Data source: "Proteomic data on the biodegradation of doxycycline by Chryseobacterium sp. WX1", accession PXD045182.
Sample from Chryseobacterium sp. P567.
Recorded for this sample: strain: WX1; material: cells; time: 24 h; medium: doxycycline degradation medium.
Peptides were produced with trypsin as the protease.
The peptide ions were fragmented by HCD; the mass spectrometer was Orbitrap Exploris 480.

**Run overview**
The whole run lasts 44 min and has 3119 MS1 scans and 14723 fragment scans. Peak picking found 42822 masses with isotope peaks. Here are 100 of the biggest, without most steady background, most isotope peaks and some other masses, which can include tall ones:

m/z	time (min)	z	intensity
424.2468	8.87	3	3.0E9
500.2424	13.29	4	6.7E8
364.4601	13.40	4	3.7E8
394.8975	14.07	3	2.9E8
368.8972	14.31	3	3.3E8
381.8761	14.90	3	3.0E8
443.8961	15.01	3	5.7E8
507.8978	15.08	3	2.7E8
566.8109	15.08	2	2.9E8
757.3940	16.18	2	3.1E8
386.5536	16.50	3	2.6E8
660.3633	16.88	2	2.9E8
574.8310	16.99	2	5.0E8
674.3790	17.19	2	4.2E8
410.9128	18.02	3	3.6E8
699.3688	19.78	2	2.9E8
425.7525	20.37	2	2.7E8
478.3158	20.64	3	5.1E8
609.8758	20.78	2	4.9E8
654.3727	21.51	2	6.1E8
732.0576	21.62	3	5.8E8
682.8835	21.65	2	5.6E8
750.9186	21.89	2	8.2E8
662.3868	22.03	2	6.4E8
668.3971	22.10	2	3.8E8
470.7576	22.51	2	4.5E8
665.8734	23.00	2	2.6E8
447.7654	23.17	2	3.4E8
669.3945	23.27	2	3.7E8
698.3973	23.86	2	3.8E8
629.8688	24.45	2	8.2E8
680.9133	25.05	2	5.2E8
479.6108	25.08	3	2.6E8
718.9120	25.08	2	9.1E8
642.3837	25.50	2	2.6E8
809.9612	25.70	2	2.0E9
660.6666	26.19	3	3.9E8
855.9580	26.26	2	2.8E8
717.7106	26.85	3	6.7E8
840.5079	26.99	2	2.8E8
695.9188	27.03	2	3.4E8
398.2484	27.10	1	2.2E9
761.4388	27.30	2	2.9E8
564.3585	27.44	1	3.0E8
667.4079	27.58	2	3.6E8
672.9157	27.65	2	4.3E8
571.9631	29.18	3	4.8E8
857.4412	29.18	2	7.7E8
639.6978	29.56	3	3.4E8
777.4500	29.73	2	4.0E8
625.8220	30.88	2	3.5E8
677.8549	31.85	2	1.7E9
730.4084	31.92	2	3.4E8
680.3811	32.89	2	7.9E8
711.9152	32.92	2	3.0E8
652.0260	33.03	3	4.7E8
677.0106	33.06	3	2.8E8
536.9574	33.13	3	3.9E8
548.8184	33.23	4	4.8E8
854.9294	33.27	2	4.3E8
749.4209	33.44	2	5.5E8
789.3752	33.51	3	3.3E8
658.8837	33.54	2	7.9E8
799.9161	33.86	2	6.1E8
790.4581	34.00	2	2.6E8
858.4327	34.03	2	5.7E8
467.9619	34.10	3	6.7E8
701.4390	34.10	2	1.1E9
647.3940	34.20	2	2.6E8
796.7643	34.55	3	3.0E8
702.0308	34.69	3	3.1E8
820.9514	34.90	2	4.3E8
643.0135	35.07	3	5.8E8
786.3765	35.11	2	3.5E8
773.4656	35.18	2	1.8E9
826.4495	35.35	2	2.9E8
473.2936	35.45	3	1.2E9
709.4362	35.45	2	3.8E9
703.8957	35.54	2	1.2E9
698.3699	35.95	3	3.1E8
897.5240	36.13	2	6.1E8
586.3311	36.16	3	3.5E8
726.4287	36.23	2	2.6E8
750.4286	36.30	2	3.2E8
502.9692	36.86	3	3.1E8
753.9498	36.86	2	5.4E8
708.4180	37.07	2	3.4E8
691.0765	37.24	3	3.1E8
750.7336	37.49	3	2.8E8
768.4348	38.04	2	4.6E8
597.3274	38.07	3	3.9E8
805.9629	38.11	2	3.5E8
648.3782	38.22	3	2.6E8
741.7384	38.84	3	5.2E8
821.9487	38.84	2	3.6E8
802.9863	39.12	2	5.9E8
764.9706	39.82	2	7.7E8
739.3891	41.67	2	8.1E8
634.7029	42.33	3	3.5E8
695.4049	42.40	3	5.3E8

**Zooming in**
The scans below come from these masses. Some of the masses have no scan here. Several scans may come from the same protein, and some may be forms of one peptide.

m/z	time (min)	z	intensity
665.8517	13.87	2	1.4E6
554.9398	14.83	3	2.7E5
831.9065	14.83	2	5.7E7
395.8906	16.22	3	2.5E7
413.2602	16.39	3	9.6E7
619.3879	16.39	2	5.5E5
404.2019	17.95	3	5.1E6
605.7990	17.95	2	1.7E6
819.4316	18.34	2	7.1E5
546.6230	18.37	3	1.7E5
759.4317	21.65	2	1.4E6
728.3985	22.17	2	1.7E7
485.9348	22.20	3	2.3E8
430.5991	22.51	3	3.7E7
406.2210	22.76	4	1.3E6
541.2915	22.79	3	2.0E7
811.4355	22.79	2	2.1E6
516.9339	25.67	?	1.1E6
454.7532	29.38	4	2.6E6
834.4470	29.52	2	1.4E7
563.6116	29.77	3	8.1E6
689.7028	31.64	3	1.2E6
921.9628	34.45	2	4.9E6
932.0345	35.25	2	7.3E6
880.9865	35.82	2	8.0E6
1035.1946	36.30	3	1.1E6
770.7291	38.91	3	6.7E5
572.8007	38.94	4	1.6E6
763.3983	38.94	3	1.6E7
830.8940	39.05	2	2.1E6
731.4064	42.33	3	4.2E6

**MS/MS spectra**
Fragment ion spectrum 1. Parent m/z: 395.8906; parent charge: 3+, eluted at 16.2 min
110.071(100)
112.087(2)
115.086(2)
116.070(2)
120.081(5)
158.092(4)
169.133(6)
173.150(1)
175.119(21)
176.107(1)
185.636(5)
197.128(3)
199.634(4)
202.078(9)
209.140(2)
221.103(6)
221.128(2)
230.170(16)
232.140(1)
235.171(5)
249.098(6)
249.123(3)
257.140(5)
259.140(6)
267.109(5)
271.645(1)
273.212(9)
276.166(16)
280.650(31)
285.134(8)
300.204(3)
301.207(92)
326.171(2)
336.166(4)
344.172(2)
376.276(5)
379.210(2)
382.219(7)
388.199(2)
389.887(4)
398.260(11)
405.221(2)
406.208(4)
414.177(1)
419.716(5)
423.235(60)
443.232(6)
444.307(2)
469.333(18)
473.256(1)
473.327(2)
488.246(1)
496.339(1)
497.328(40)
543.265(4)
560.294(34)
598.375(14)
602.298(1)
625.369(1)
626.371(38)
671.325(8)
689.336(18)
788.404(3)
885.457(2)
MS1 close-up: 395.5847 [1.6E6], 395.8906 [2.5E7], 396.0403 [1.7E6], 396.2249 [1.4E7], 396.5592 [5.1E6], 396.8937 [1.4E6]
Putative IDs:
* [+229.1629]-APVEHFTR	99%
Annotated peaks: 110.07: imm H, 112.09: imm R-17, 120.08: imm F, 158.09: y1-17, 169.13: PV-28 internal, 175.12: y1, 197.13: PV internal, 221.13: FT-28 internal, 230.17: cleaved tag, 249.10: EH-18 internal, 249.12: FT internal, 257.14: HF-28 internal, 259.14: y2-17, 267.11: EH internal, 271.65: y4-18(2+), 273.21: a1, 276.17: y2, 280.65: y4(2+), 285.13: HF internal, 301.21: b1, 326.17: PVE internal, 336.17: y5-18(2+), 382.22: b5(2+), 389.89: parent-18(3+), 398.26: b2, 405.22: y3-18, 406.21: y3-17, 414.18: EHF internal, 423.24: y3, 443.23: y7(2+), 469.33: a3, 497.33: b3, 543.27: y4-17, 560.29: y4, 598.38: a4, 626.37: b4, 671.33: y5-18, 689.34: y5, 788.40: y6, 885.46: y7

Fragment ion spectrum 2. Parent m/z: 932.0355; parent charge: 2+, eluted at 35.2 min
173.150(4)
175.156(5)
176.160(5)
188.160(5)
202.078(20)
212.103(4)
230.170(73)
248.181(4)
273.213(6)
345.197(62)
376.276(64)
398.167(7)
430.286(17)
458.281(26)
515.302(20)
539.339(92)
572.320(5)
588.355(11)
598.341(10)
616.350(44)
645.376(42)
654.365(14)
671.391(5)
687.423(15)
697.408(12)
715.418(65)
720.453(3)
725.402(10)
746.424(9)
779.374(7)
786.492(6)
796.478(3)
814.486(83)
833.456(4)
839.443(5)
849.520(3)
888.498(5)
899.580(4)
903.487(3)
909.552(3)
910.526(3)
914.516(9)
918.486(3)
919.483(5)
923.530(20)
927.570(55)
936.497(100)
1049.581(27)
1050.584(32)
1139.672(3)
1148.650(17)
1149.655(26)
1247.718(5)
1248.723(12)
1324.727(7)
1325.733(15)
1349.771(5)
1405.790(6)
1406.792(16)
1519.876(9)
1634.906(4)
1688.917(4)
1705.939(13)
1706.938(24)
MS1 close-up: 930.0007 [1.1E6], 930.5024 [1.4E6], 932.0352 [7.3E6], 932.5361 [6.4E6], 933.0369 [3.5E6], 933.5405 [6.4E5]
Putative IDs:
* [+229.1629]-DIGTVVLPNADYK[+229.1629]	99%
Annotated peaks: 212.10: PN internal, 230.17: cleaved tag, 345.20: b1, 376.28: y1, 398.17: PNAD internal, 430.29: a2, 458.28: b2, 515.30: b3, 539.34: y2, 588.36: a4, 598.34: b4-18, 616.35: b4, 654.37: y3, 687.42: a5, 697.41: b5-18, 715.42: b5, 725.40: y4, 786.49: a6, 796.48: b6-18, 814.49: b6, 839.44: y5, 899.58: a7, 909.55: b7-18, 918.49: y6-18, 927.57: b7, 936.50: y6, 1049.58: y7, 1050.58: y7 isotope, 1148.65: y8, 1247.72: y9, 1324.73: b11, 1405.79: y11

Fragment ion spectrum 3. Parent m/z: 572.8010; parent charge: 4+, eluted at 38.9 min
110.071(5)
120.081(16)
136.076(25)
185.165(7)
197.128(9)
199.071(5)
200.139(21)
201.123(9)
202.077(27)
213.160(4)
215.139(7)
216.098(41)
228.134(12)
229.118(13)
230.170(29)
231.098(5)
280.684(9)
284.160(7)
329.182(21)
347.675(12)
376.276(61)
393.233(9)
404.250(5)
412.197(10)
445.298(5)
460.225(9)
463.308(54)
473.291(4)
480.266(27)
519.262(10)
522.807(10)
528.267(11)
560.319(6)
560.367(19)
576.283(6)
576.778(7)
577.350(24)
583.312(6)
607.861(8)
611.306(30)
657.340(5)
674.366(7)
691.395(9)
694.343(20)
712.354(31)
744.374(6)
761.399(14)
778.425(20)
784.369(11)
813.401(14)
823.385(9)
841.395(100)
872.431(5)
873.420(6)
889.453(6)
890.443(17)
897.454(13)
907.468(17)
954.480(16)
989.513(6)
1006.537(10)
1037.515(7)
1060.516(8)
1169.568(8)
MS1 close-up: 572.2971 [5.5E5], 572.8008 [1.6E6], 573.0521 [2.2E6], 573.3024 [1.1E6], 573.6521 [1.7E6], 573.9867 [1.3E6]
Putative IDs:
* [+229.1629]-YSMTEITNIVESNNSK[+229.1629]	99%
Annotated peaks: 136.08: imm Y, 185.17: IV-28 internal, 197.13: IT-18 internal, 200.14: NI-28 internal, 201.12: VE-28 internal, 213.16: IV internal, 215.14: IT internal, 216.10: TN internal, 228.13: NI internal, 229.12: VE internal, 230.17: cleaved tag, 231.10: TE internal, 329.18: ITN internal, 376.28: y1, 393.23: b1, 445.30: y2-18, 463.31: y2, 480.27: b2, 560.32: y8(2+), 577.35: y3, 583.31: a3, 611.31: b3, 674.37: y4-17, 691.40: y4, 694.34: b4-18, 712.35: b4, 761.40: y5-17, 778.43: y5, 813.40: a5, 823.39: b5-18, 841.40: b5, 889.45: y6-18, 890.44: y6-17, 907.47: y6, 954.48: b6, 989.51: y7-17, 1006.54: y7, 1037.52: b7-18, 1169.57: b8

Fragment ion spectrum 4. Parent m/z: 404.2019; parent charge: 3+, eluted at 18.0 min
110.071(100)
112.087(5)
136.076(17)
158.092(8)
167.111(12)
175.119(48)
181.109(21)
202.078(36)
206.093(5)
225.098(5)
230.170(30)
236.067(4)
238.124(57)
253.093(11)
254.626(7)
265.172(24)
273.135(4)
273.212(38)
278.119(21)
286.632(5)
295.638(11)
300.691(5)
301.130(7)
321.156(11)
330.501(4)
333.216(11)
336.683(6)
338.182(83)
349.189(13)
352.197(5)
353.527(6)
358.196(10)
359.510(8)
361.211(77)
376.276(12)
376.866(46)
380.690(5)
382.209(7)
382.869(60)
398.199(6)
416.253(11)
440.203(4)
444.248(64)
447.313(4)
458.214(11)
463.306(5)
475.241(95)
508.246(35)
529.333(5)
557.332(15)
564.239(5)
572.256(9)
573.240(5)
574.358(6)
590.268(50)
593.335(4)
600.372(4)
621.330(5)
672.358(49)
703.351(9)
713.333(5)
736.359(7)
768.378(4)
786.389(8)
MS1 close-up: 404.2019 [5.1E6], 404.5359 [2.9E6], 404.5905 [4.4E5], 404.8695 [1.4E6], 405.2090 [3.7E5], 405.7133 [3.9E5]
Putative IDs:
* [+229.1629]-MM[+15.9949]LDHYR	99%
Annotated peaks: 110.07: imm H, 112.09: imm R-17, 136.08: imm Y, 158.09: y1-17, 175.12: y1, 225.10: DH-28 internal, 230.17: cleaved tag, 238.12: y3(2+), 253.09: DH internal, 273.14: HY-28 internal, 286.63: y4-18(2+), 295.64: y4(2+), 301.13: HY internal, 321.16: y2-17, 333.22: a1, 338.18: y2, 361.21: b1, 382.87: parent-64(3+), 398.20: parent-18(3+), 444.25: b2-64, 458.21: y3-17, 475.24: y3, 508.25: b2, 557.33: b3-64, 572.26: y4-18, 573.24: y4-17, 590.27: y4, 593.34: a3, 621.33: b3, 672.36: b4-64, 703.35: y5, 736.36: b4, 786.39: y6-64

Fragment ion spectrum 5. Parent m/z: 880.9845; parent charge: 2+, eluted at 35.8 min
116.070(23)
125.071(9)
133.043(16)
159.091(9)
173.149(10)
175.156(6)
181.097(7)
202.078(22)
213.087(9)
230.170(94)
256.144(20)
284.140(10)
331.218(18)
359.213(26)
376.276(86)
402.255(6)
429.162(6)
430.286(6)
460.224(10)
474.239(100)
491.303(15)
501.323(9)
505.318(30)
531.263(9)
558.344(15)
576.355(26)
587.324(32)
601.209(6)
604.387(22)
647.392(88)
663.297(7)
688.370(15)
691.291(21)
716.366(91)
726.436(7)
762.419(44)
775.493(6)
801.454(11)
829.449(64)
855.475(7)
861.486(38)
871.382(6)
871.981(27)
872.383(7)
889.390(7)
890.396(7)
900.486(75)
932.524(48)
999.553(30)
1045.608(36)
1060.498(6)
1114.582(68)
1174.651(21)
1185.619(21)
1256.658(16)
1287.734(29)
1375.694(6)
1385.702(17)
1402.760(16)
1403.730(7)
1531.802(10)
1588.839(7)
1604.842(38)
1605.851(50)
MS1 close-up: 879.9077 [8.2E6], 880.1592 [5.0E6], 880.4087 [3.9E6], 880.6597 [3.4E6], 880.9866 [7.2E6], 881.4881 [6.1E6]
Putative IDs:
* [+229.1629]-EDLELAVDAAEK[+229.1629]	99%
Annotated peaks: 230.17: cleaved tag, 331.22: a1, 359.21: b1, 376.28: y1, 474.24: b2, 505.32: y2, 558.34: y3-18, 576.36: y3, 587.32: b3, 647.39: y4, 688.37: a4, 716.37: b4, 762.42: y5, 801.45: a5, 829.45: b5, 861.49: y6, 871.98: parent-18(2+), 900.49: b6, 932.52: y7, 999.55: b7, 1045.61: y8, 1114.58: b8, 1174.65: y9, 1185.62: b9, 1256.66: b10, 1287.73: y10, 1385.70: b11, 1402.76: y11

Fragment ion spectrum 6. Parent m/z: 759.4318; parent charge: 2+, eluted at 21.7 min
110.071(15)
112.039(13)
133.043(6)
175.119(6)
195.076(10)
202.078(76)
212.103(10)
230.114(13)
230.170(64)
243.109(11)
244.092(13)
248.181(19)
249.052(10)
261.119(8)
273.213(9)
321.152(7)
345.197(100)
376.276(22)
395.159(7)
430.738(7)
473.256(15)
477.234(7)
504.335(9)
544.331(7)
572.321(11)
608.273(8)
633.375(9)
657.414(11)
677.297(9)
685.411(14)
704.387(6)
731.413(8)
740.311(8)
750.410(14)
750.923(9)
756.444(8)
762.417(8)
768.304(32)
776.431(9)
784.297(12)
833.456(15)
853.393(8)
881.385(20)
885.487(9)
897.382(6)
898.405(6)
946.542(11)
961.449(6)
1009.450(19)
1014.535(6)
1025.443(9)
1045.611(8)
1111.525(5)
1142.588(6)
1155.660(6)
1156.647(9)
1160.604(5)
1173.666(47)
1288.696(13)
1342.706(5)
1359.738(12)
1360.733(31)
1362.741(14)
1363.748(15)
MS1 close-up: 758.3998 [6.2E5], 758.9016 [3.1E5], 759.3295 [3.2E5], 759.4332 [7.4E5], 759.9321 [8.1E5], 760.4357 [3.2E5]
Putative IDs:
* [+229.1629]-N[+0.9840]QVLAEEQK[+229.1629]	99%
Annotated peaks: 230.17: cleaved tag, 345.20: b1, 376.28: y1, 473.26: b2, 504.34: y2, 544.33: a3, 572.32: b3, 633.38: y3, 657.41: a4, 685.41: b4, 750.92: parent-17(2+), 756.44: b5, 762.42: y4, 833.46: y5, 885.49: b6, 946.54: y6, 1014.54: b7, 1045.61: y7, 1142.59: b8, 1155.66: y8-18, 1156.65: y8-17, 1173.67: y8

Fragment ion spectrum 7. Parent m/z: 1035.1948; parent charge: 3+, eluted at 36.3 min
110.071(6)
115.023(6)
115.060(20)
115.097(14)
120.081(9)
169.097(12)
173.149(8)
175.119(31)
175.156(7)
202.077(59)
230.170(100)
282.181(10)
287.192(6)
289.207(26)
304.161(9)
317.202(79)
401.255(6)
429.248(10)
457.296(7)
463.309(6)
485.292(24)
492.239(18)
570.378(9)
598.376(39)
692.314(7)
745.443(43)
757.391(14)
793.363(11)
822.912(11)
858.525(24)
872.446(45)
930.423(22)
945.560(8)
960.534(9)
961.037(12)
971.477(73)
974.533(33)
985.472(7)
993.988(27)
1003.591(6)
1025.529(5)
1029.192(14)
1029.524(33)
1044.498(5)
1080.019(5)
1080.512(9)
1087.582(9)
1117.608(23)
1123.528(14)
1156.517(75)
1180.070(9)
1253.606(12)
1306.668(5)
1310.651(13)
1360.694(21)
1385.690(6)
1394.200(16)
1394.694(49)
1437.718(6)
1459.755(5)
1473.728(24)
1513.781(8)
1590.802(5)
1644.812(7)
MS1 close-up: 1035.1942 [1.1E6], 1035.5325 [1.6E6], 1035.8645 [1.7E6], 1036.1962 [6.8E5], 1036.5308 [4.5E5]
Putative IDs:
* [+229.1629]-SPALFISGDQDVMK[+229.1629]PEHTAEMWR	99%
Annotated peaks: 110.07: imm H, 120.08: imm F, 169.10: PA internal, 175.12: y1, 230.17: cleaved tag, 282.18: PAL internal, 289.21: a1, 317.20: b1, 429.25: PALF internal, 457.30: a3, 485.29: b3, 492.24: y3, 570.38: a4, 598.38: b4, 692.31: y5, 745.44: b5, 757.39: y10(2+), 793.36: y6, 822.91: y11(2+), 858.53: b6, 872.45: y12(2+), 930.42: y7, 945.56: b7, 974.53: b14(2+), 985.47: y14-17(2+), 993.99: y14(2+), 1029.19: parent-18(3+), 1029.52: parent-17(3+), 1080.02: y16(2+), 1080.51: y16(2+) isotope, 1087.58: b16(2+), 1117.61: b9, 1123.53: y17(2+), 1156.52: y9, 1180.07: y18(2+), 1253.61: y19(2+), 1306.67: b20(2+), 1360.69: b11, 1385.69: y22-17(2+), 1394.20: y22(2+), 1394.69: y22(2+) isotope, 1459.76: b12, 1513.78: y10, 1590.80: b13, 1644.81: y11

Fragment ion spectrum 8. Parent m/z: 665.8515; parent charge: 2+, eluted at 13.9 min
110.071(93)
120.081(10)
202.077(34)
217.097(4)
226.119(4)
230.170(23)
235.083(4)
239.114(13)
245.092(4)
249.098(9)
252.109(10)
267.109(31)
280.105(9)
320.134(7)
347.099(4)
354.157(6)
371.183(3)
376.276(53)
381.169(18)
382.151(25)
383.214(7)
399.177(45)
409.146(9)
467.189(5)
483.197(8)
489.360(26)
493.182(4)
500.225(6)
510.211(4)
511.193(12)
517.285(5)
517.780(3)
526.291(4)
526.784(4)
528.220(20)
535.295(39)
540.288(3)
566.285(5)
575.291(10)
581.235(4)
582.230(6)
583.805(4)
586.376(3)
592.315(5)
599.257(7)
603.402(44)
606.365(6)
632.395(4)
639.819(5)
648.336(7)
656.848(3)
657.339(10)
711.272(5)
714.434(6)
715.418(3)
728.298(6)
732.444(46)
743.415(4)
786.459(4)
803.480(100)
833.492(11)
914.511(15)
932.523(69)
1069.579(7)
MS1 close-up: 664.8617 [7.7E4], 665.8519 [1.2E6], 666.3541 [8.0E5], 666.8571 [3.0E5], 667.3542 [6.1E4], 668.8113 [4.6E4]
Putative IDs:
* FNHEAENLK[+229.1629]	99%
Annotated peaks: 110.07: imm H, 120.08: imm F, 230.17: cleaved tag, 239.11: HE-28 internal, 245.09: b2-17, 249.10: HE-18 internal, 252.11: NH internal, 267.11: HE internal, 371.18: a3, 376.28: y1, 381.17: b3-18, 382.15: b3-17, 399.18: b3, 467.19: HEAE internal, 489.36: y2, 500.23: a4, 510.21: b4-18, 511.19: b4-17, 526.29: y7-18(2+), 526.78: y7-17(2+), 528.22: b4, 535.30: y7(2+), 582.23: b5-17, 583.81: y8-17(2+), 586.38: y3-17, 592.32: y8(2+), 599.26: b5, 603.40: y3, 656.85: parent-18(2+), 657.34: parent-17(2+), 711.27: b6-17, 714.43: y4-18, 715.42: y4-17, 728.30: b6, 732.44: y4, 786.46: y5-17, 803.48: y5, 914.51: y6-18, 932.52: y6, 1069.58: y7

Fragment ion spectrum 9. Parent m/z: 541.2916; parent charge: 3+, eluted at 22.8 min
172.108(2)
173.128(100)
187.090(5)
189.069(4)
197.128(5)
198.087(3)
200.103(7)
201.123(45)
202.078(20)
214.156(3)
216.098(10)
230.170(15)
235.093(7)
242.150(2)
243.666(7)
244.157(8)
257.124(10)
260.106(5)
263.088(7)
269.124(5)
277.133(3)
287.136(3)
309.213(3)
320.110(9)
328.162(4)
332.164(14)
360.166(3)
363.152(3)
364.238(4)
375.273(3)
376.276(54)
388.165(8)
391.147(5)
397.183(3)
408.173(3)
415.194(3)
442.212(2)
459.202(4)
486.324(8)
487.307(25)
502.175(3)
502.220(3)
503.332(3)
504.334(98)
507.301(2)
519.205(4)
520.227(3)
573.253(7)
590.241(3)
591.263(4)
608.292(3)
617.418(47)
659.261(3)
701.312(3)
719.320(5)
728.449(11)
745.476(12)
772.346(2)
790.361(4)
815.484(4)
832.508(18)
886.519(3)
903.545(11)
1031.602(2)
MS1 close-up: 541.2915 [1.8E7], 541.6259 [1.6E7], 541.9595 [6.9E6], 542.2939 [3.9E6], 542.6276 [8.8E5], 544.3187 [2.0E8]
Putative IDs:
* TVMMGAQASQIQK[+229.1629]	99%
Annotated peaks: 172.11: AQ-28 internal, 173.13: a2, 189.07: MG internal, 198.09: SQ-18 internal, 200.10: AQ internal, 201.12: b2, 214.16: QI-28 internal, 216.10: SQ internal, 230.17: cleaved tag, 235.09: MM-28 internal, 242.15: QI internal, 244.16: y2-17(2+), 257.12: GAQ internal, 260.11: MGA internal, 263.09: MM internal, 269.12: QAS-18 internal, 287.14: QAS internal, 309.21: y3(2+), 320.11: MMG internal, 328.16: GAQA internal, 332.16: b3, 376.28: y1, 388.17: MGAQ internal, 391.15: MMGA internal, 415.19: QASQ internal, 486.32: y2-18, 487.31: y2-17, 502.22: b5-18, 504.33: y2, 507.30: y7-18(2+), 520.23: b5, 573.25: b6-18, 591.26: b6, 617.42: y3, 701.31: b7-18, 719.32: b7, 728.45: y4-17, 745.48: y4, 772.35: b8-18, 790.36: b8, 815.48: y5-17, 832.51: y5, 886.52: y6-17, 903.55: y6, 1031.60: y7

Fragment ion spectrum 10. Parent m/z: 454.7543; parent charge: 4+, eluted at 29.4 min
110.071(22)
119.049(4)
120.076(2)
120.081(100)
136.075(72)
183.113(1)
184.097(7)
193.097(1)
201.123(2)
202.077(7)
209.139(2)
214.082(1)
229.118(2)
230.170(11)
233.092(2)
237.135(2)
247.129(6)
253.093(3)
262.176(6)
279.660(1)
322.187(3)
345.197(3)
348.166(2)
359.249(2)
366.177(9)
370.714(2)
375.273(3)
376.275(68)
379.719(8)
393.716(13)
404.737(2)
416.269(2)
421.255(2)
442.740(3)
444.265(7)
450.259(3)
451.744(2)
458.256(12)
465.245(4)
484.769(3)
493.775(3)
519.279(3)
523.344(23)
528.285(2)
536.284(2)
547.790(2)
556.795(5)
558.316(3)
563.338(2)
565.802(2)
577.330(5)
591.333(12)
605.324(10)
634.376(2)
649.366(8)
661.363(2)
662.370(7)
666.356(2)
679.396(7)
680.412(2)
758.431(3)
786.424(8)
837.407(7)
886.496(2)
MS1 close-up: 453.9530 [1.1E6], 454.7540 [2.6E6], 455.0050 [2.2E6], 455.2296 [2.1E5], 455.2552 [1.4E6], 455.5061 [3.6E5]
Putative IDs:
* IDHVLAHISSGYFK[+229.1629]	99%
Annotated peaks: 110.07: imm H, 120.08: imm F, 136.08: imm Y, 201.12: a2, 209.14: HV-28 internal, 229.12: b2, 230.17: cleaved tag, 237.14: HV internal, 253.09: DH internal, 262.18: y2(2+), 322.19: LAH internal, 348.17: b3-18, 359.25: y1-17, 366.18: b3, 376.28: y1, 393.72: b7(2+), 421.26: HVLA internal, 450.26: b8(2+), 465.25: b4, 484.77: b9-18(2+), 493.78: b9(2+), 523.34: y2, 528.29: b10-18(2+), 556.80: b11-18(2+), 565.80: b11(2+), 649.37: b6, 758.43: a7, 786.42: b7

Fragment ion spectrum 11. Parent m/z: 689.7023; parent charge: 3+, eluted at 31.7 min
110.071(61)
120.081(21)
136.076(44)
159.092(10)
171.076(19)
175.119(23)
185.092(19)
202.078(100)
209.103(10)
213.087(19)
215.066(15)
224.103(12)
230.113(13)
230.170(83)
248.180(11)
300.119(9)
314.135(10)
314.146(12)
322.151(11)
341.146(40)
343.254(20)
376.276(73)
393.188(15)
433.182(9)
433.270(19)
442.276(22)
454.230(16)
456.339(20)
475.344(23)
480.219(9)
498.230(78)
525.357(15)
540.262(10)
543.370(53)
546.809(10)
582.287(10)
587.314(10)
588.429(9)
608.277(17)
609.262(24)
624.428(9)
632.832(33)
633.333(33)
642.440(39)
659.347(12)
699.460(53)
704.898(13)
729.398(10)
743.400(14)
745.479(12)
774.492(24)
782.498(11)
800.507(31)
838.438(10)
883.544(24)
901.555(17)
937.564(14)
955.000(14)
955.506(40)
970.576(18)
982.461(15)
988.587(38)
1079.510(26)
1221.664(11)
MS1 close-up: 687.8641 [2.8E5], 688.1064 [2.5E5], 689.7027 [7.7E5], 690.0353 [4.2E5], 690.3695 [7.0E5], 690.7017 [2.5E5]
Putative IDs:
* [+229.1629]-LLSVGTTSPDQIQPSHAS	99%
Annotated peaks: 110.07: imm H, 230.17: cleaved tag, 300.12: SPD internal, 314.15: y3, 322.15: PSH internal, 341.15: PDQ internal, 343.25: b1, 393.19: PSHA internal, 454.23: PDQI internal, 456.34: b2, 480.22: y5-18, 498.23: y5, 525.36: b3-18, 540.26: y10(2+), 543.37: b3, 582.29: PDQIQ internal, 608.28: y6-18, 609.26: y6-17, 624.43: b4-18, 642.44: b4, 699.46: b5, 782.50: b6-18, 800.51: b6, 883.54: b7-18, 901.56: b7, 970.58: b8-18, 982.46: y9, 988.59: b8, 1079.51: y10

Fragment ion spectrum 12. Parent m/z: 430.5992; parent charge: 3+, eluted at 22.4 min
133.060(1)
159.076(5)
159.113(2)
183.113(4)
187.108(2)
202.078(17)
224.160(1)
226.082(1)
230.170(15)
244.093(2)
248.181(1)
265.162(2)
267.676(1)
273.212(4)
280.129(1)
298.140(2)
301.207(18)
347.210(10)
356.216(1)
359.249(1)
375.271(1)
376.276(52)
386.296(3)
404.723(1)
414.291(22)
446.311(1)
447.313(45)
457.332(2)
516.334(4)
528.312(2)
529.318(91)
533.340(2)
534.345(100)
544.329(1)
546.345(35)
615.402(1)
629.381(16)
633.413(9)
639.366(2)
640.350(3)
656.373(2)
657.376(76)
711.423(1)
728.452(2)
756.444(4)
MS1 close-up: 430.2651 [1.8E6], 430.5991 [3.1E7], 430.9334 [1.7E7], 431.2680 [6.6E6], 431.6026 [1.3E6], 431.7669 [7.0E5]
Putative IDs:
* [+229.1629]-ALDQVSAK[+229.1629]	99%
Annotated peaks: 159.08: SA internal, 159.11: VS-28 internal, 187.11: VS internal, 224.16: y2(2+), 230.17: cleaved tag, 244.09: DQ internal, 267.68: y3(2+), 273.21: a1, 301.21: b1, 359.25: y1-17, 376.28: y1, 386.30: a2, 414.29: b2, 447.31: y2, 516.33: y3-18, 529.32: b3, 534.35: y3, 615.40: y4-18, 629.38: a4, 633.41: y4, 639.37: b4-18, 640.35: b4-17, 657.38: b4, 728.45: a5, 756.44: b5

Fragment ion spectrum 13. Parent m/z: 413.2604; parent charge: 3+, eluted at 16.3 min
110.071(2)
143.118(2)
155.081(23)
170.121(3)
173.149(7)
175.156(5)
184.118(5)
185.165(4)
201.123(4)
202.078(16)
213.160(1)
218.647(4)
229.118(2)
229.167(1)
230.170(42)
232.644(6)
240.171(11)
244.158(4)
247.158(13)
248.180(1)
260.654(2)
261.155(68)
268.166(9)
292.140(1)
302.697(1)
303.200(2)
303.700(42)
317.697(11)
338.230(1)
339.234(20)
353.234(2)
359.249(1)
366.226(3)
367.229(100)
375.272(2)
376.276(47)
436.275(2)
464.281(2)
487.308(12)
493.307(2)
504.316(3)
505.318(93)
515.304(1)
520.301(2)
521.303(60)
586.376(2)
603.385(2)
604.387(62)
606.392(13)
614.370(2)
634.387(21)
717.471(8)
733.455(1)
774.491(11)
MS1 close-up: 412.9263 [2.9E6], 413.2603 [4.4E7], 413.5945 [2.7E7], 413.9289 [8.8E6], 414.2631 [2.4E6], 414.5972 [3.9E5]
Putative IDs:
* [+229.1629]-HPGIVEK[+229.1629]	99%
Annotated peaks: 110.07: imm H, 155.08: PG internal, 184.12: b1(2+), 185.17: IV-28 internal, 201.12: VE-28 internal, 213.16: IV internal, 229.12: VE internal, 230.17: cleaved tag, 232.64: b2(2+), 244.16: y2-18(2+), 261.16: b3(2+), 268.17: PGI internal, 302.70: y3(2+), 317.70: b4(2+), 339.23: a1, 359.25: y1-17, 367.23: b1, 376.28: y1, 436.28: y6(2+), 464.28: b2, 487.31: y2-18, 493.31: a3, 505.32: y2, 521.30: b3, 586.38: y3-18, 604.39: y3, 606.39: a4, 634.39: b4, 717.47: y4, 733.46: b5, 774.49: y5

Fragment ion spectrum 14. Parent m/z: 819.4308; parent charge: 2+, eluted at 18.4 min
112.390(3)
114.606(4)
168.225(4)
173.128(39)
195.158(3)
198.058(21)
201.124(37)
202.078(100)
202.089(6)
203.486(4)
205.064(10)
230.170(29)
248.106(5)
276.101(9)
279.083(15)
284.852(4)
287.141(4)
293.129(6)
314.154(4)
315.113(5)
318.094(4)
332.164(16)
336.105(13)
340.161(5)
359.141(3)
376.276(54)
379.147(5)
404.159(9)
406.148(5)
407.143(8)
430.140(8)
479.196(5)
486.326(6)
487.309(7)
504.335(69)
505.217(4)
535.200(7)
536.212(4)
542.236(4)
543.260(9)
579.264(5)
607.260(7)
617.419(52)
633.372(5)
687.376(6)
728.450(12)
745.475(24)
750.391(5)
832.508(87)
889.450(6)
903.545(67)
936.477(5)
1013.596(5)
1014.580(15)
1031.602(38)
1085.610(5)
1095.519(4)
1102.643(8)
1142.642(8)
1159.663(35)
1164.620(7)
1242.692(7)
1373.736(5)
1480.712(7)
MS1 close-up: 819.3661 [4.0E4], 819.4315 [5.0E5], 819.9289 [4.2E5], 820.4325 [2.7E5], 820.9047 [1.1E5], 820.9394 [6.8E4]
Against scan 9, this peptide measures about 15.99 Da heavier. The peaks in common include that scan's b3, y1, y2, y3, y4, y5, y6 and y7. Shifted by that mass: scan 9's b6 to 607.26.
Putative IDs:
* TVMM[+15.9949]GAQASQIQK[+229.1629]	99%
Annotated peaks: 173.13: a2, 201.12: b2, 205.06: M[+15.9949]G internal, 230.17: cleaved tag, 276.10: M[+15.9949]GA internal, 279.08: MM[+15.9949] internal, 314.15: b3-18, 332.16: b3, 336.11: MM[+15.9949]G internal, 376.28: y1, 404.16: M[+15.9949]GAQ internal, 407.14: MM[+15.9949]GA internal, 479.20: b4, 486.33: y2-18, 487.31: y2-17, 504.34: y2, 543.26: b6-64, 579.26: a6, 607.26: b6, 617.42: y3, 728.45: y4-17, 745.48: y4, 832.51: y5, 903.55: y6, 1013.60: y7-18, 1014.58: y7-17, 1031.60: y7, 1085.61: y8-17, 1102.64: y8, 1142.64: y9-17, 1159.66: y9, 1373.74: y11-64

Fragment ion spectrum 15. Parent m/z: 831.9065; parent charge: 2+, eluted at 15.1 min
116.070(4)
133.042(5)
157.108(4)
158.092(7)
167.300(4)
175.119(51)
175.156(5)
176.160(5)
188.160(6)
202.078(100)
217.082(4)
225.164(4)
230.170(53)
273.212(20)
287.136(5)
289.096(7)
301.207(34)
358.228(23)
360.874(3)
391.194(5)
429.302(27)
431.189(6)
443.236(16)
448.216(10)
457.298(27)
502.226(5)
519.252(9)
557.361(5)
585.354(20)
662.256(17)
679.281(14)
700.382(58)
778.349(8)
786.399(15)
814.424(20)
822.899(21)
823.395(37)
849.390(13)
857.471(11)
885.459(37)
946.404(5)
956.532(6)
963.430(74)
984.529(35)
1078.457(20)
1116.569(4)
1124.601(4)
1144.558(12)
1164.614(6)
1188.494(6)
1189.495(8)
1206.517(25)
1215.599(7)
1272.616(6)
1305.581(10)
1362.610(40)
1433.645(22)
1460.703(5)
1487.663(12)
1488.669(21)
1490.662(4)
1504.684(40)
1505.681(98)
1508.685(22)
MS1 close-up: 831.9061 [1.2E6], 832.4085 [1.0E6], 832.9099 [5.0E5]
Putative IDs:
* [+229.1629]-AGVQDNAVC[+57.0215]AGSER	99%
Annotated peaks: 133.04: imm C(cam), 157.11: y1-18, 158.09: y1-17, 175.12: y1, 217.08: SE internal, 230.17: cleaved tag, 273.21: a1, 287.14: y2-17, 289.10: C[+57.0215]AG internal, 301.21: b1, 358.23: b2, 391.19: y3, 429.30: a3, 431.19: y4-17, 448.22: y4, 457.30: b3, 502.23: y5-17, 519.25: y5, 557.36: a4, 585.35: b4, 662.26: y6-17, 679.28: y6, 700.38: b5, 778.35: y7, 814.42: b6, 822.90: parent-18(2+), 823.40: parent-17(2+), 849.39: y8, 857.47: a7, 885.46: b7, 946.40: y9-17, 956.53: a8, 963.43: y9, 984.53: b8, 1078.46: y10, 1116.57: a9, 1144.56: b9, 1188.49: y11-18, 1189.50: y11-17, 1206.52: y11, 1215.60: b10, 1272.62: b11, 1305.58: y12, 1362.61: y13

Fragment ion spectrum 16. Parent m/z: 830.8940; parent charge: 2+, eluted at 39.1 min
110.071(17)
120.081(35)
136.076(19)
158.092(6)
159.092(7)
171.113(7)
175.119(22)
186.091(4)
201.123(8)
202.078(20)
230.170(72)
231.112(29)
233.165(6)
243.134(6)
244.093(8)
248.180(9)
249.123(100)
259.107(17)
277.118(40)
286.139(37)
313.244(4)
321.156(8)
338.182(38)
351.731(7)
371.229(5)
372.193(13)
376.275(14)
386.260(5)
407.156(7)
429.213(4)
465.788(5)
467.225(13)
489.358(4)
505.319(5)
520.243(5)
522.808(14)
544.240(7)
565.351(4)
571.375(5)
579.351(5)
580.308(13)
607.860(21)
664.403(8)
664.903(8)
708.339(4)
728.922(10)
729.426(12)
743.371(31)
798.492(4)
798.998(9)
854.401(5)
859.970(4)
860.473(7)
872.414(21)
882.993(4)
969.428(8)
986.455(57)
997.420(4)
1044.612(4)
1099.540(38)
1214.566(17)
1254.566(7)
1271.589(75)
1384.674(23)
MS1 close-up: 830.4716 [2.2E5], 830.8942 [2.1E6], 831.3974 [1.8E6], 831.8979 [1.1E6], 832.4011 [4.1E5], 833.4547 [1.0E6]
Putative IDs:
* EFLGDINEYLEYR	99%
Annotated peaks: 120.08: imm F, 136.08: imm Y, 158.09: y1-17, 171.11: LG internal, 175.12: y1, 243.13: LE internal, 244.09: NE internal, 249.12: a2, 259.11: b2-18, 277.12: b2, 286.14: LGD internal, 321.16: y2-17, 338.18: y2, 372.19: b3-18, 407.16: NEY internal, 429.21: b4-18, 467.23: y3, 520.24: INEY internal, 544.24: b5-18, 580.31: y4, 743.37: y5, 854.40: y6-18, 872.41: y6, 969.43: y7-17, 986.46: y7, 1099.54: y8, 1214.57: y9, 1254.57: y10-17, 1271.59: y10, 1384.67: y11

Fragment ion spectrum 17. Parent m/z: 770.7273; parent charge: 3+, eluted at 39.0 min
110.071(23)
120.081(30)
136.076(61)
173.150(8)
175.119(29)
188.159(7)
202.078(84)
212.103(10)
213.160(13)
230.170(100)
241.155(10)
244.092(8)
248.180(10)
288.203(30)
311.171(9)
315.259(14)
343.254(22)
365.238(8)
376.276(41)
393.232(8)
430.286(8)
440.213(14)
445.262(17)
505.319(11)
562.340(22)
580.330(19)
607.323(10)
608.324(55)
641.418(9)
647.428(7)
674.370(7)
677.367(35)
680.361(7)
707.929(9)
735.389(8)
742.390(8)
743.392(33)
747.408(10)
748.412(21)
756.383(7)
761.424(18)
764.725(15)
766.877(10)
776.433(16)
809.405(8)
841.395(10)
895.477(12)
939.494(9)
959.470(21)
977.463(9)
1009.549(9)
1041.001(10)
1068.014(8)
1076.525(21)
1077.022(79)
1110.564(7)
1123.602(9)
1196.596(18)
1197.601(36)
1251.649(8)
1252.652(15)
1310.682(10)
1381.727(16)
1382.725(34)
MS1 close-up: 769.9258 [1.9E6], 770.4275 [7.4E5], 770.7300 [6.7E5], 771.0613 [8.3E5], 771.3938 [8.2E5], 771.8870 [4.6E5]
Putative IDs: no confident match

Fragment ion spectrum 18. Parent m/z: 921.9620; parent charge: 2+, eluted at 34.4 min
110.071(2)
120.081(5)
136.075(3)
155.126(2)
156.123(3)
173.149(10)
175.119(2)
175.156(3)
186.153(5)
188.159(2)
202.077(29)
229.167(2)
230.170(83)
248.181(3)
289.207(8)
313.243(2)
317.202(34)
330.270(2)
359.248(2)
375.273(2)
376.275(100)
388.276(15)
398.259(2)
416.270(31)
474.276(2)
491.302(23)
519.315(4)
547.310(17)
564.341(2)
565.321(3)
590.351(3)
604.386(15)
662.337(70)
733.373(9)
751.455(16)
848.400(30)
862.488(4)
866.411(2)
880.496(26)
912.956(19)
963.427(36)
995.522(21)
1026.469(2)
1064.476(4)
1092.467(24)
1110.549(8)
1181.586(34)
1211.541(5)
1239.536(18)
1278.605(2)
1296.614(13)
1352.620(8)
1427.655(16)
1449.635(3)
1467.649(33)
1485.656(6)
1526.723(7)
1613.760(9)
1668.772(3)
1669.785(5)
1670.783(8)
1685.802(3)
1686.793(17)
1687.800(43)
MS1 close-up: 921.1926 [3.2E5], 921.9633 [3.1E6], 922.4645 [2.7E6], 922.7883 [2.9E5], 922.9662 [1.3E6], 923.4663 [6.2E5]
Putative IDs:
* [+229.1629]-SVMDADDEFLDK[+229.1629]	99%
Annotated peaks: 120.08: imm F, 230.17: cleaved tag, 289.21: a1, 317.20: b1, 359.25: y1-17, 376.28: y1, 388.28: a2, 398.26: b2-18, 416.27: b2, 474.28: y2-17, 491.30: y2, 519.32: a3, 547.31: b3, 604.39: y3, 662.34: b4, 733.37: b5, 751.46: y4, 848.40: b6, 862.49: y5-18, 880.50: y5, 912.96: parent-18(2+), 963.43: b7, 995.52: y6, 1064.48: a8, 1092.47: b8, 1110.55: y7, 1181.59: y8, 1211.54: a9, 1239.54: b9, 1278.61: y9-18, 1296.61: y9, 1352.62: b10, 1427.66: y10, 1449.64: b11-18, 1467.65: b11, 1526.72: y11

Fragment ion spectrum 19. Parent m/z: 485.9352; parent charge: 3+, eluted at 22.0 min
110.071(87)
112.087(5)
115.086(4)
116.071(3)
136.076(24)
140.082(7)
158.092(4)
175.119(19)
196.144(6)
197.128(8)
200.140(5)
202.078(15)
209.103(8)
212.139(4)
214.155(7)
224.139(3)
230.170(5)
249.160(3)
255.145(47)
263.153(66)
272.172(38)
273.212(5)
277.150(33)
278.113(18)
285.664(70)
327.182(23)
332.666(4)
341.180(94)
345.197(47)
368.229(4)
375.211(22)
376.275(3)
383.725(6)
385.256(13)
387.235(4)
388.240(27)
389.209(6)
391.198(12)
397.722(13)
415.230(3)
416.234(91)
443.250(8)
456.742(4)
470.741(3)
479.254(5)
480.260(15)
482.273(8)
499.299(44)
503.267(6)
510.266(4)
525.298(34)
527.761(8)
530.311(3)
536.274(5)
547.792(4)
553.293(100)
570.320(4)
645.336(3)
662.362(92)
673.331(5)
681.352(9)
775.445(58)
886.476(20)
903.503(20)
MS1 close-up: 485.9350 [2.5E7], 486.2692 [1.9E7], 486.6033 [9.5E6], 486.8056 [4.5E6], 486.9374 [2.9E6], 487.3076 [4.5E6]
Putative IDs:
* [+229.1629]-DAHQLYNIPR	99%
Annotated peaks: 110.07: imm H, 112.09: imm R-17, 136.08: imm Y, 158.09: y1-17, 175.12: y1, 209.10: AH internal, 230.17: cleaved tag, 255.15: y2-17, 272.17: y2, 277.15: b3(2+), 278.11: YN internal, 332.67: b4-17(2+), 341.18: b4(2+), 345.20: b1, 368.23: y3-17, 385.26: y3, 388.24: a2, 389.21: b5-17(2+), 391.20: LYN internal, 397.72: b5(2+), 416.23: b2, 470.74: b6-17(2+), 479.25: b6(2+), 480.26: parent-17(3+), 482.27: y4-17, 499.30: y4, 525.30: a3, 527.76: b7-17(2+), 536.27: b7(2+), 547.79: y9-17(2+), 553.29: b3, 645.34: y5-17, 662.36: y5, 681.35: b4, 775.45: y6, 886.48: y7-17, 903.50: y7

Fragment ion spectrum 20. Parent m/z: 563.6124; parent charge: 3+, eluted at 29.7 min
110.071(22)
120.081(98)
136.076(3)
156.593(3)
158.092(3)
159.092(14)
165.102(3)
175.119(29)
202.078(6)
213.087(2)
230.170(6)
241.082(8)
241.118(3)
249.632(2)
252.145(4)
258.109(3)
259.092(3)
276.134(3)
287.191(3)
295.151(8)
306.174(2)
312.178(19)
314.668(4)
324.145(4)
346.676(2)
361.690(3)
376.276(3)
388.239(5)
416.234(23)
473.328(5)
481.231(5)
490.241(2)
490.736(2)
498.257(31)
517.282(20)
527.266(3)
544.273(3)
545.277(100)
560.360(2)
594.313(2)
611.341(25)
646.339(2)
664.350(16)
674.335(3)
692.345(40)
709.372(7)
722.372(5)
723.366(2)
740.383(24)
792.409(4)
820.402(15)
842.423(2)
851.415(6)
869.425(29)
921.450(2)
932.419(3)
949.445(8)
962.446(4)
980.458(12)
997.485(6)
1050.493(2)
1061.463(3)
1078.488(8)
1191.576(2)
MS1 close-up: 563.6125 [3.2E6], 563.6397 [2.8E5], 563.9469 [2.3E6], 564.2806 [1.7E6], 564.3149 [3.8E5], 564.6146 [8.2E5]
Putative IDs:
* [+229.1629]-GEEFQEELWHR	99%
Annotated peaks: 110.07: imm H, 120.08: imm F, 156.59: y2(2+), 158.09: y1-17, 159.09: imm W, 175.12: y1, 230.17: cleaved tag, 241.08: EE-18 internal, 241.12: y3-17(2+), 249.63: y3(2+), 258.11: QE internal, 259.09: EE internal, 276.13: FQ internal, 287.19: b1, 295.15: y2-17, 306.17: y4(2+), 312.18: y2, 324.15: WH internal, 361.69: y5-18(2+), 388.24: a2, 416.23: b2, 481.23: y3-17, 490.24: y7-18(2+), 490.74: y7-17(2+), 498.26: y3, 517.28: a3, 527.27: b3-18, 545.28: b3, 594.31: y4-17, 611.34: y4, 664.35: a4, 674.34: b4-18, 692.35: b4, 722.37: y5-18, 740.38: y5, 792.41: a5, 820.40: b5, 851.42: y6-18, 869.43: y6, 921.45: a6, 932.42: b6-17, 949.45: b6, 980.46: y7-17, 997.49: y7, 1050.49: a7, 1061.46: b7-17, 1078.49: b7, 1191.58: b8

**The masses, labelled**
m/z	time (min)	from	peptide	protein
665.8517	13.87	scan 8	FNHEAENLK[+229.1629]	StlD/DarB family beta-ketosynthase (A0A411DNR3)
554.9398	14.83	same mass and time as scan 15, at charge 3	[+229.1629]-AGVQDNAVC[+57.0215]AGSER	StlD/DarB family beta-ketosynthase (A0A411DNR3)
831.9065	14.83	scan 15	[+229.1629]-AGVQDNAVC[+57.0215]AGSER	StlD/DarB family beta-ketosynthase (A0A411DNR3)
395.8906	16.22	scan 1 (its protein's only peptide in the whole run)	[+229.1629]-APVEHFTR	SDR family oxidoreductase (A0A411DQN7) (rests on one peptide)
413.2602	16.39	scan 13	[+229.1629]-HPGIVEK[+229.1629]	Alpha/beta hydrolase (A0A411DM94)
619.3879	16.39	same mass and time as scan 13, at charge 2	[+229.1629]-HPGIVEK[+229.1629]	Alpha/beta hydrolase (A0A411DM94)
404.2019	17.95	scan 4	[+229.1629]-MM[+15.9949]LDHYR	Aldehyde dehydrogenase (A0A411DJ84)
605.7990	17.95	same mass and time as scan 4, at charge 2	[+229.1629]-MM[+15.9949]LDHYR	Aldehyde dehydrogenase (A0A411DJ84)
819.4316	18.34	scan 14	TVMM[+15.9949]GAQASQIQK[+229.1629]	Aldehyde dehydrogenase (A0A411DJ84)
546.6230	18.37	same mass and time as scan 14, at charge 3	TVMM[+15.9949]GAQASQIQK[+229.1629]	Aldehyde dehydrogenase (A0A411DJ84)
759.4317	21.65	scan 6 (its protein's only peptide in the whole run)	[+229.1629]-N[+0.9840]QVLAEEQK[+229.1629]	Uncharacterized protein (A0A1Z3VY30) (rests on one peptide)
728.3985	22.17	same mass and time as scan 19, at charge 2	[+229.1629]-DAHQLYNIPR	Aldehyde dehydrogenase (A0A411DJ84)
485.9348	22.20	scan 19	[+229.1629]-DAHQLYNIPR	Aldehyde dehydrogenase (A0A411DJ84)
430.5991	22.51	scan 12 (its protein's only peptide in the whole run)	[+229.1629]-ALDQVSAK[+229.1629]	Aldo/keto reductase (A0A411DL45) (rests on one peptide)
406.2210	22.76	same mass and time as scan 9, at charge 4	TVMMGAQASQIQK[+229.1629]	Aldehyde dehydrogenase (A0A411DJ84)
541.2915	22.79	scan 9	TVMMGAQASQIQK[+229.1629]	Aldehyde dehydrogenase (A0A411DJ84)
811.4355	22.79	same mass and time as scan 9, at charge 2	TVMMGAQASQIQK[+229.1629]	Aldehyde dehydrogenase (A0A411DJ84)
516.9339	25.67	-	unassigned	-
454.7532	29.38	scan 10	IDHVLAHISSGYFK[+229.1629]	StlD/DarB family beta-ketosynthase (A0A411DNR3)
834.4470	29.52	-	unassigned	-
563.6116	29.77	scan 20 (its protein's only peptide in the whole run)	[+229.1629]-GEEFQEELWHR	TIR domain-containing protein (A0A1N7KQS3) (rests on one peptide)
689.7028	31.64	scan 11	[+229.1629]-LLSVGTTSPDQIQPSHAS	StlD/DarB family beta-ketosynthase (A0A411DNR3)
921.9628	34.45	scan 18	[+229.1629]-SVMDADDEFLDK[+229.1629]	Aldehyde dehydrogenase (A0A411DJ84)
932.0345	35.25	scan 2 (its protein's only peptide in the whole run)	[+229.1629]-DIGTVVLPNADYK[+229.1629]	cmk (rests on one peptide)
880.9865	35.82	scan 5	[+229.1629]-EDLELAVDAAEK[+229.1629]	Aldehyde dehydrogenase (A0A411DJ84)
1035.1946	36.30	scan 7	[+229.1629]-SPALFISGDQDVMK[+229.1629]PEHTAEMWR	Alpha/beta hydrolase (A0A411DM94)
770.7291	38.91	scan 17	unassigned	-
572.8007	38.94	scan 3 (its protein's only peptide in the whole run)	[+229.1629]-YSMTEITNIVESNNSK[+229.1629]	CBS domain-containing protein (A0A411DS05) (rests on one peptide)
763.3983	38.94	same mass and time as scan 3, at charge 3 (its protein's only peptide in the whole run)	[+229.1629]-YSMTEITNIVESNNSK[+229.1629]	CBS domain-containing protein (A0A411DS05) (rests on one peptide)
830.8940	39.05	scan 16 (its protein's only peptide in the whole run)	EFLGDINEYLEYR	Probable ATP-binding protein YbiT (A0A411DJZ8) (rests on one peptide)
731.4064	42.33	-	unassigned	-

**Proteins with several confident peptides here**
- Scans 4, 5, 9, 14, 18 and 19: 5 peptides of Aldehyde dehydrogenase (EU348_04185, A0A411DJ84, Chryseobacterium indologenes). These scans cover residues 59-70, 277-288, 340-352, 441-450 and 486-492 of its 509 residues.
- Scans 7 and 13: 2 peptides of Alpha/beta hydrolase (EU348_09765, A0A411DM94, Chryseobacterium indologenes). These scans cover residues 112-118 and 192-214 of its 258 residues.
- Scans 8, 10, 11 and 15: 4 peptides of StlD/DarB family beta-ketosynthase (EU348_12810, A0A411DNR3, Chryseobacterium indologenes). These scans cover residues 87-104, 141-154, 164-172 and 293-306 of its 379 residues.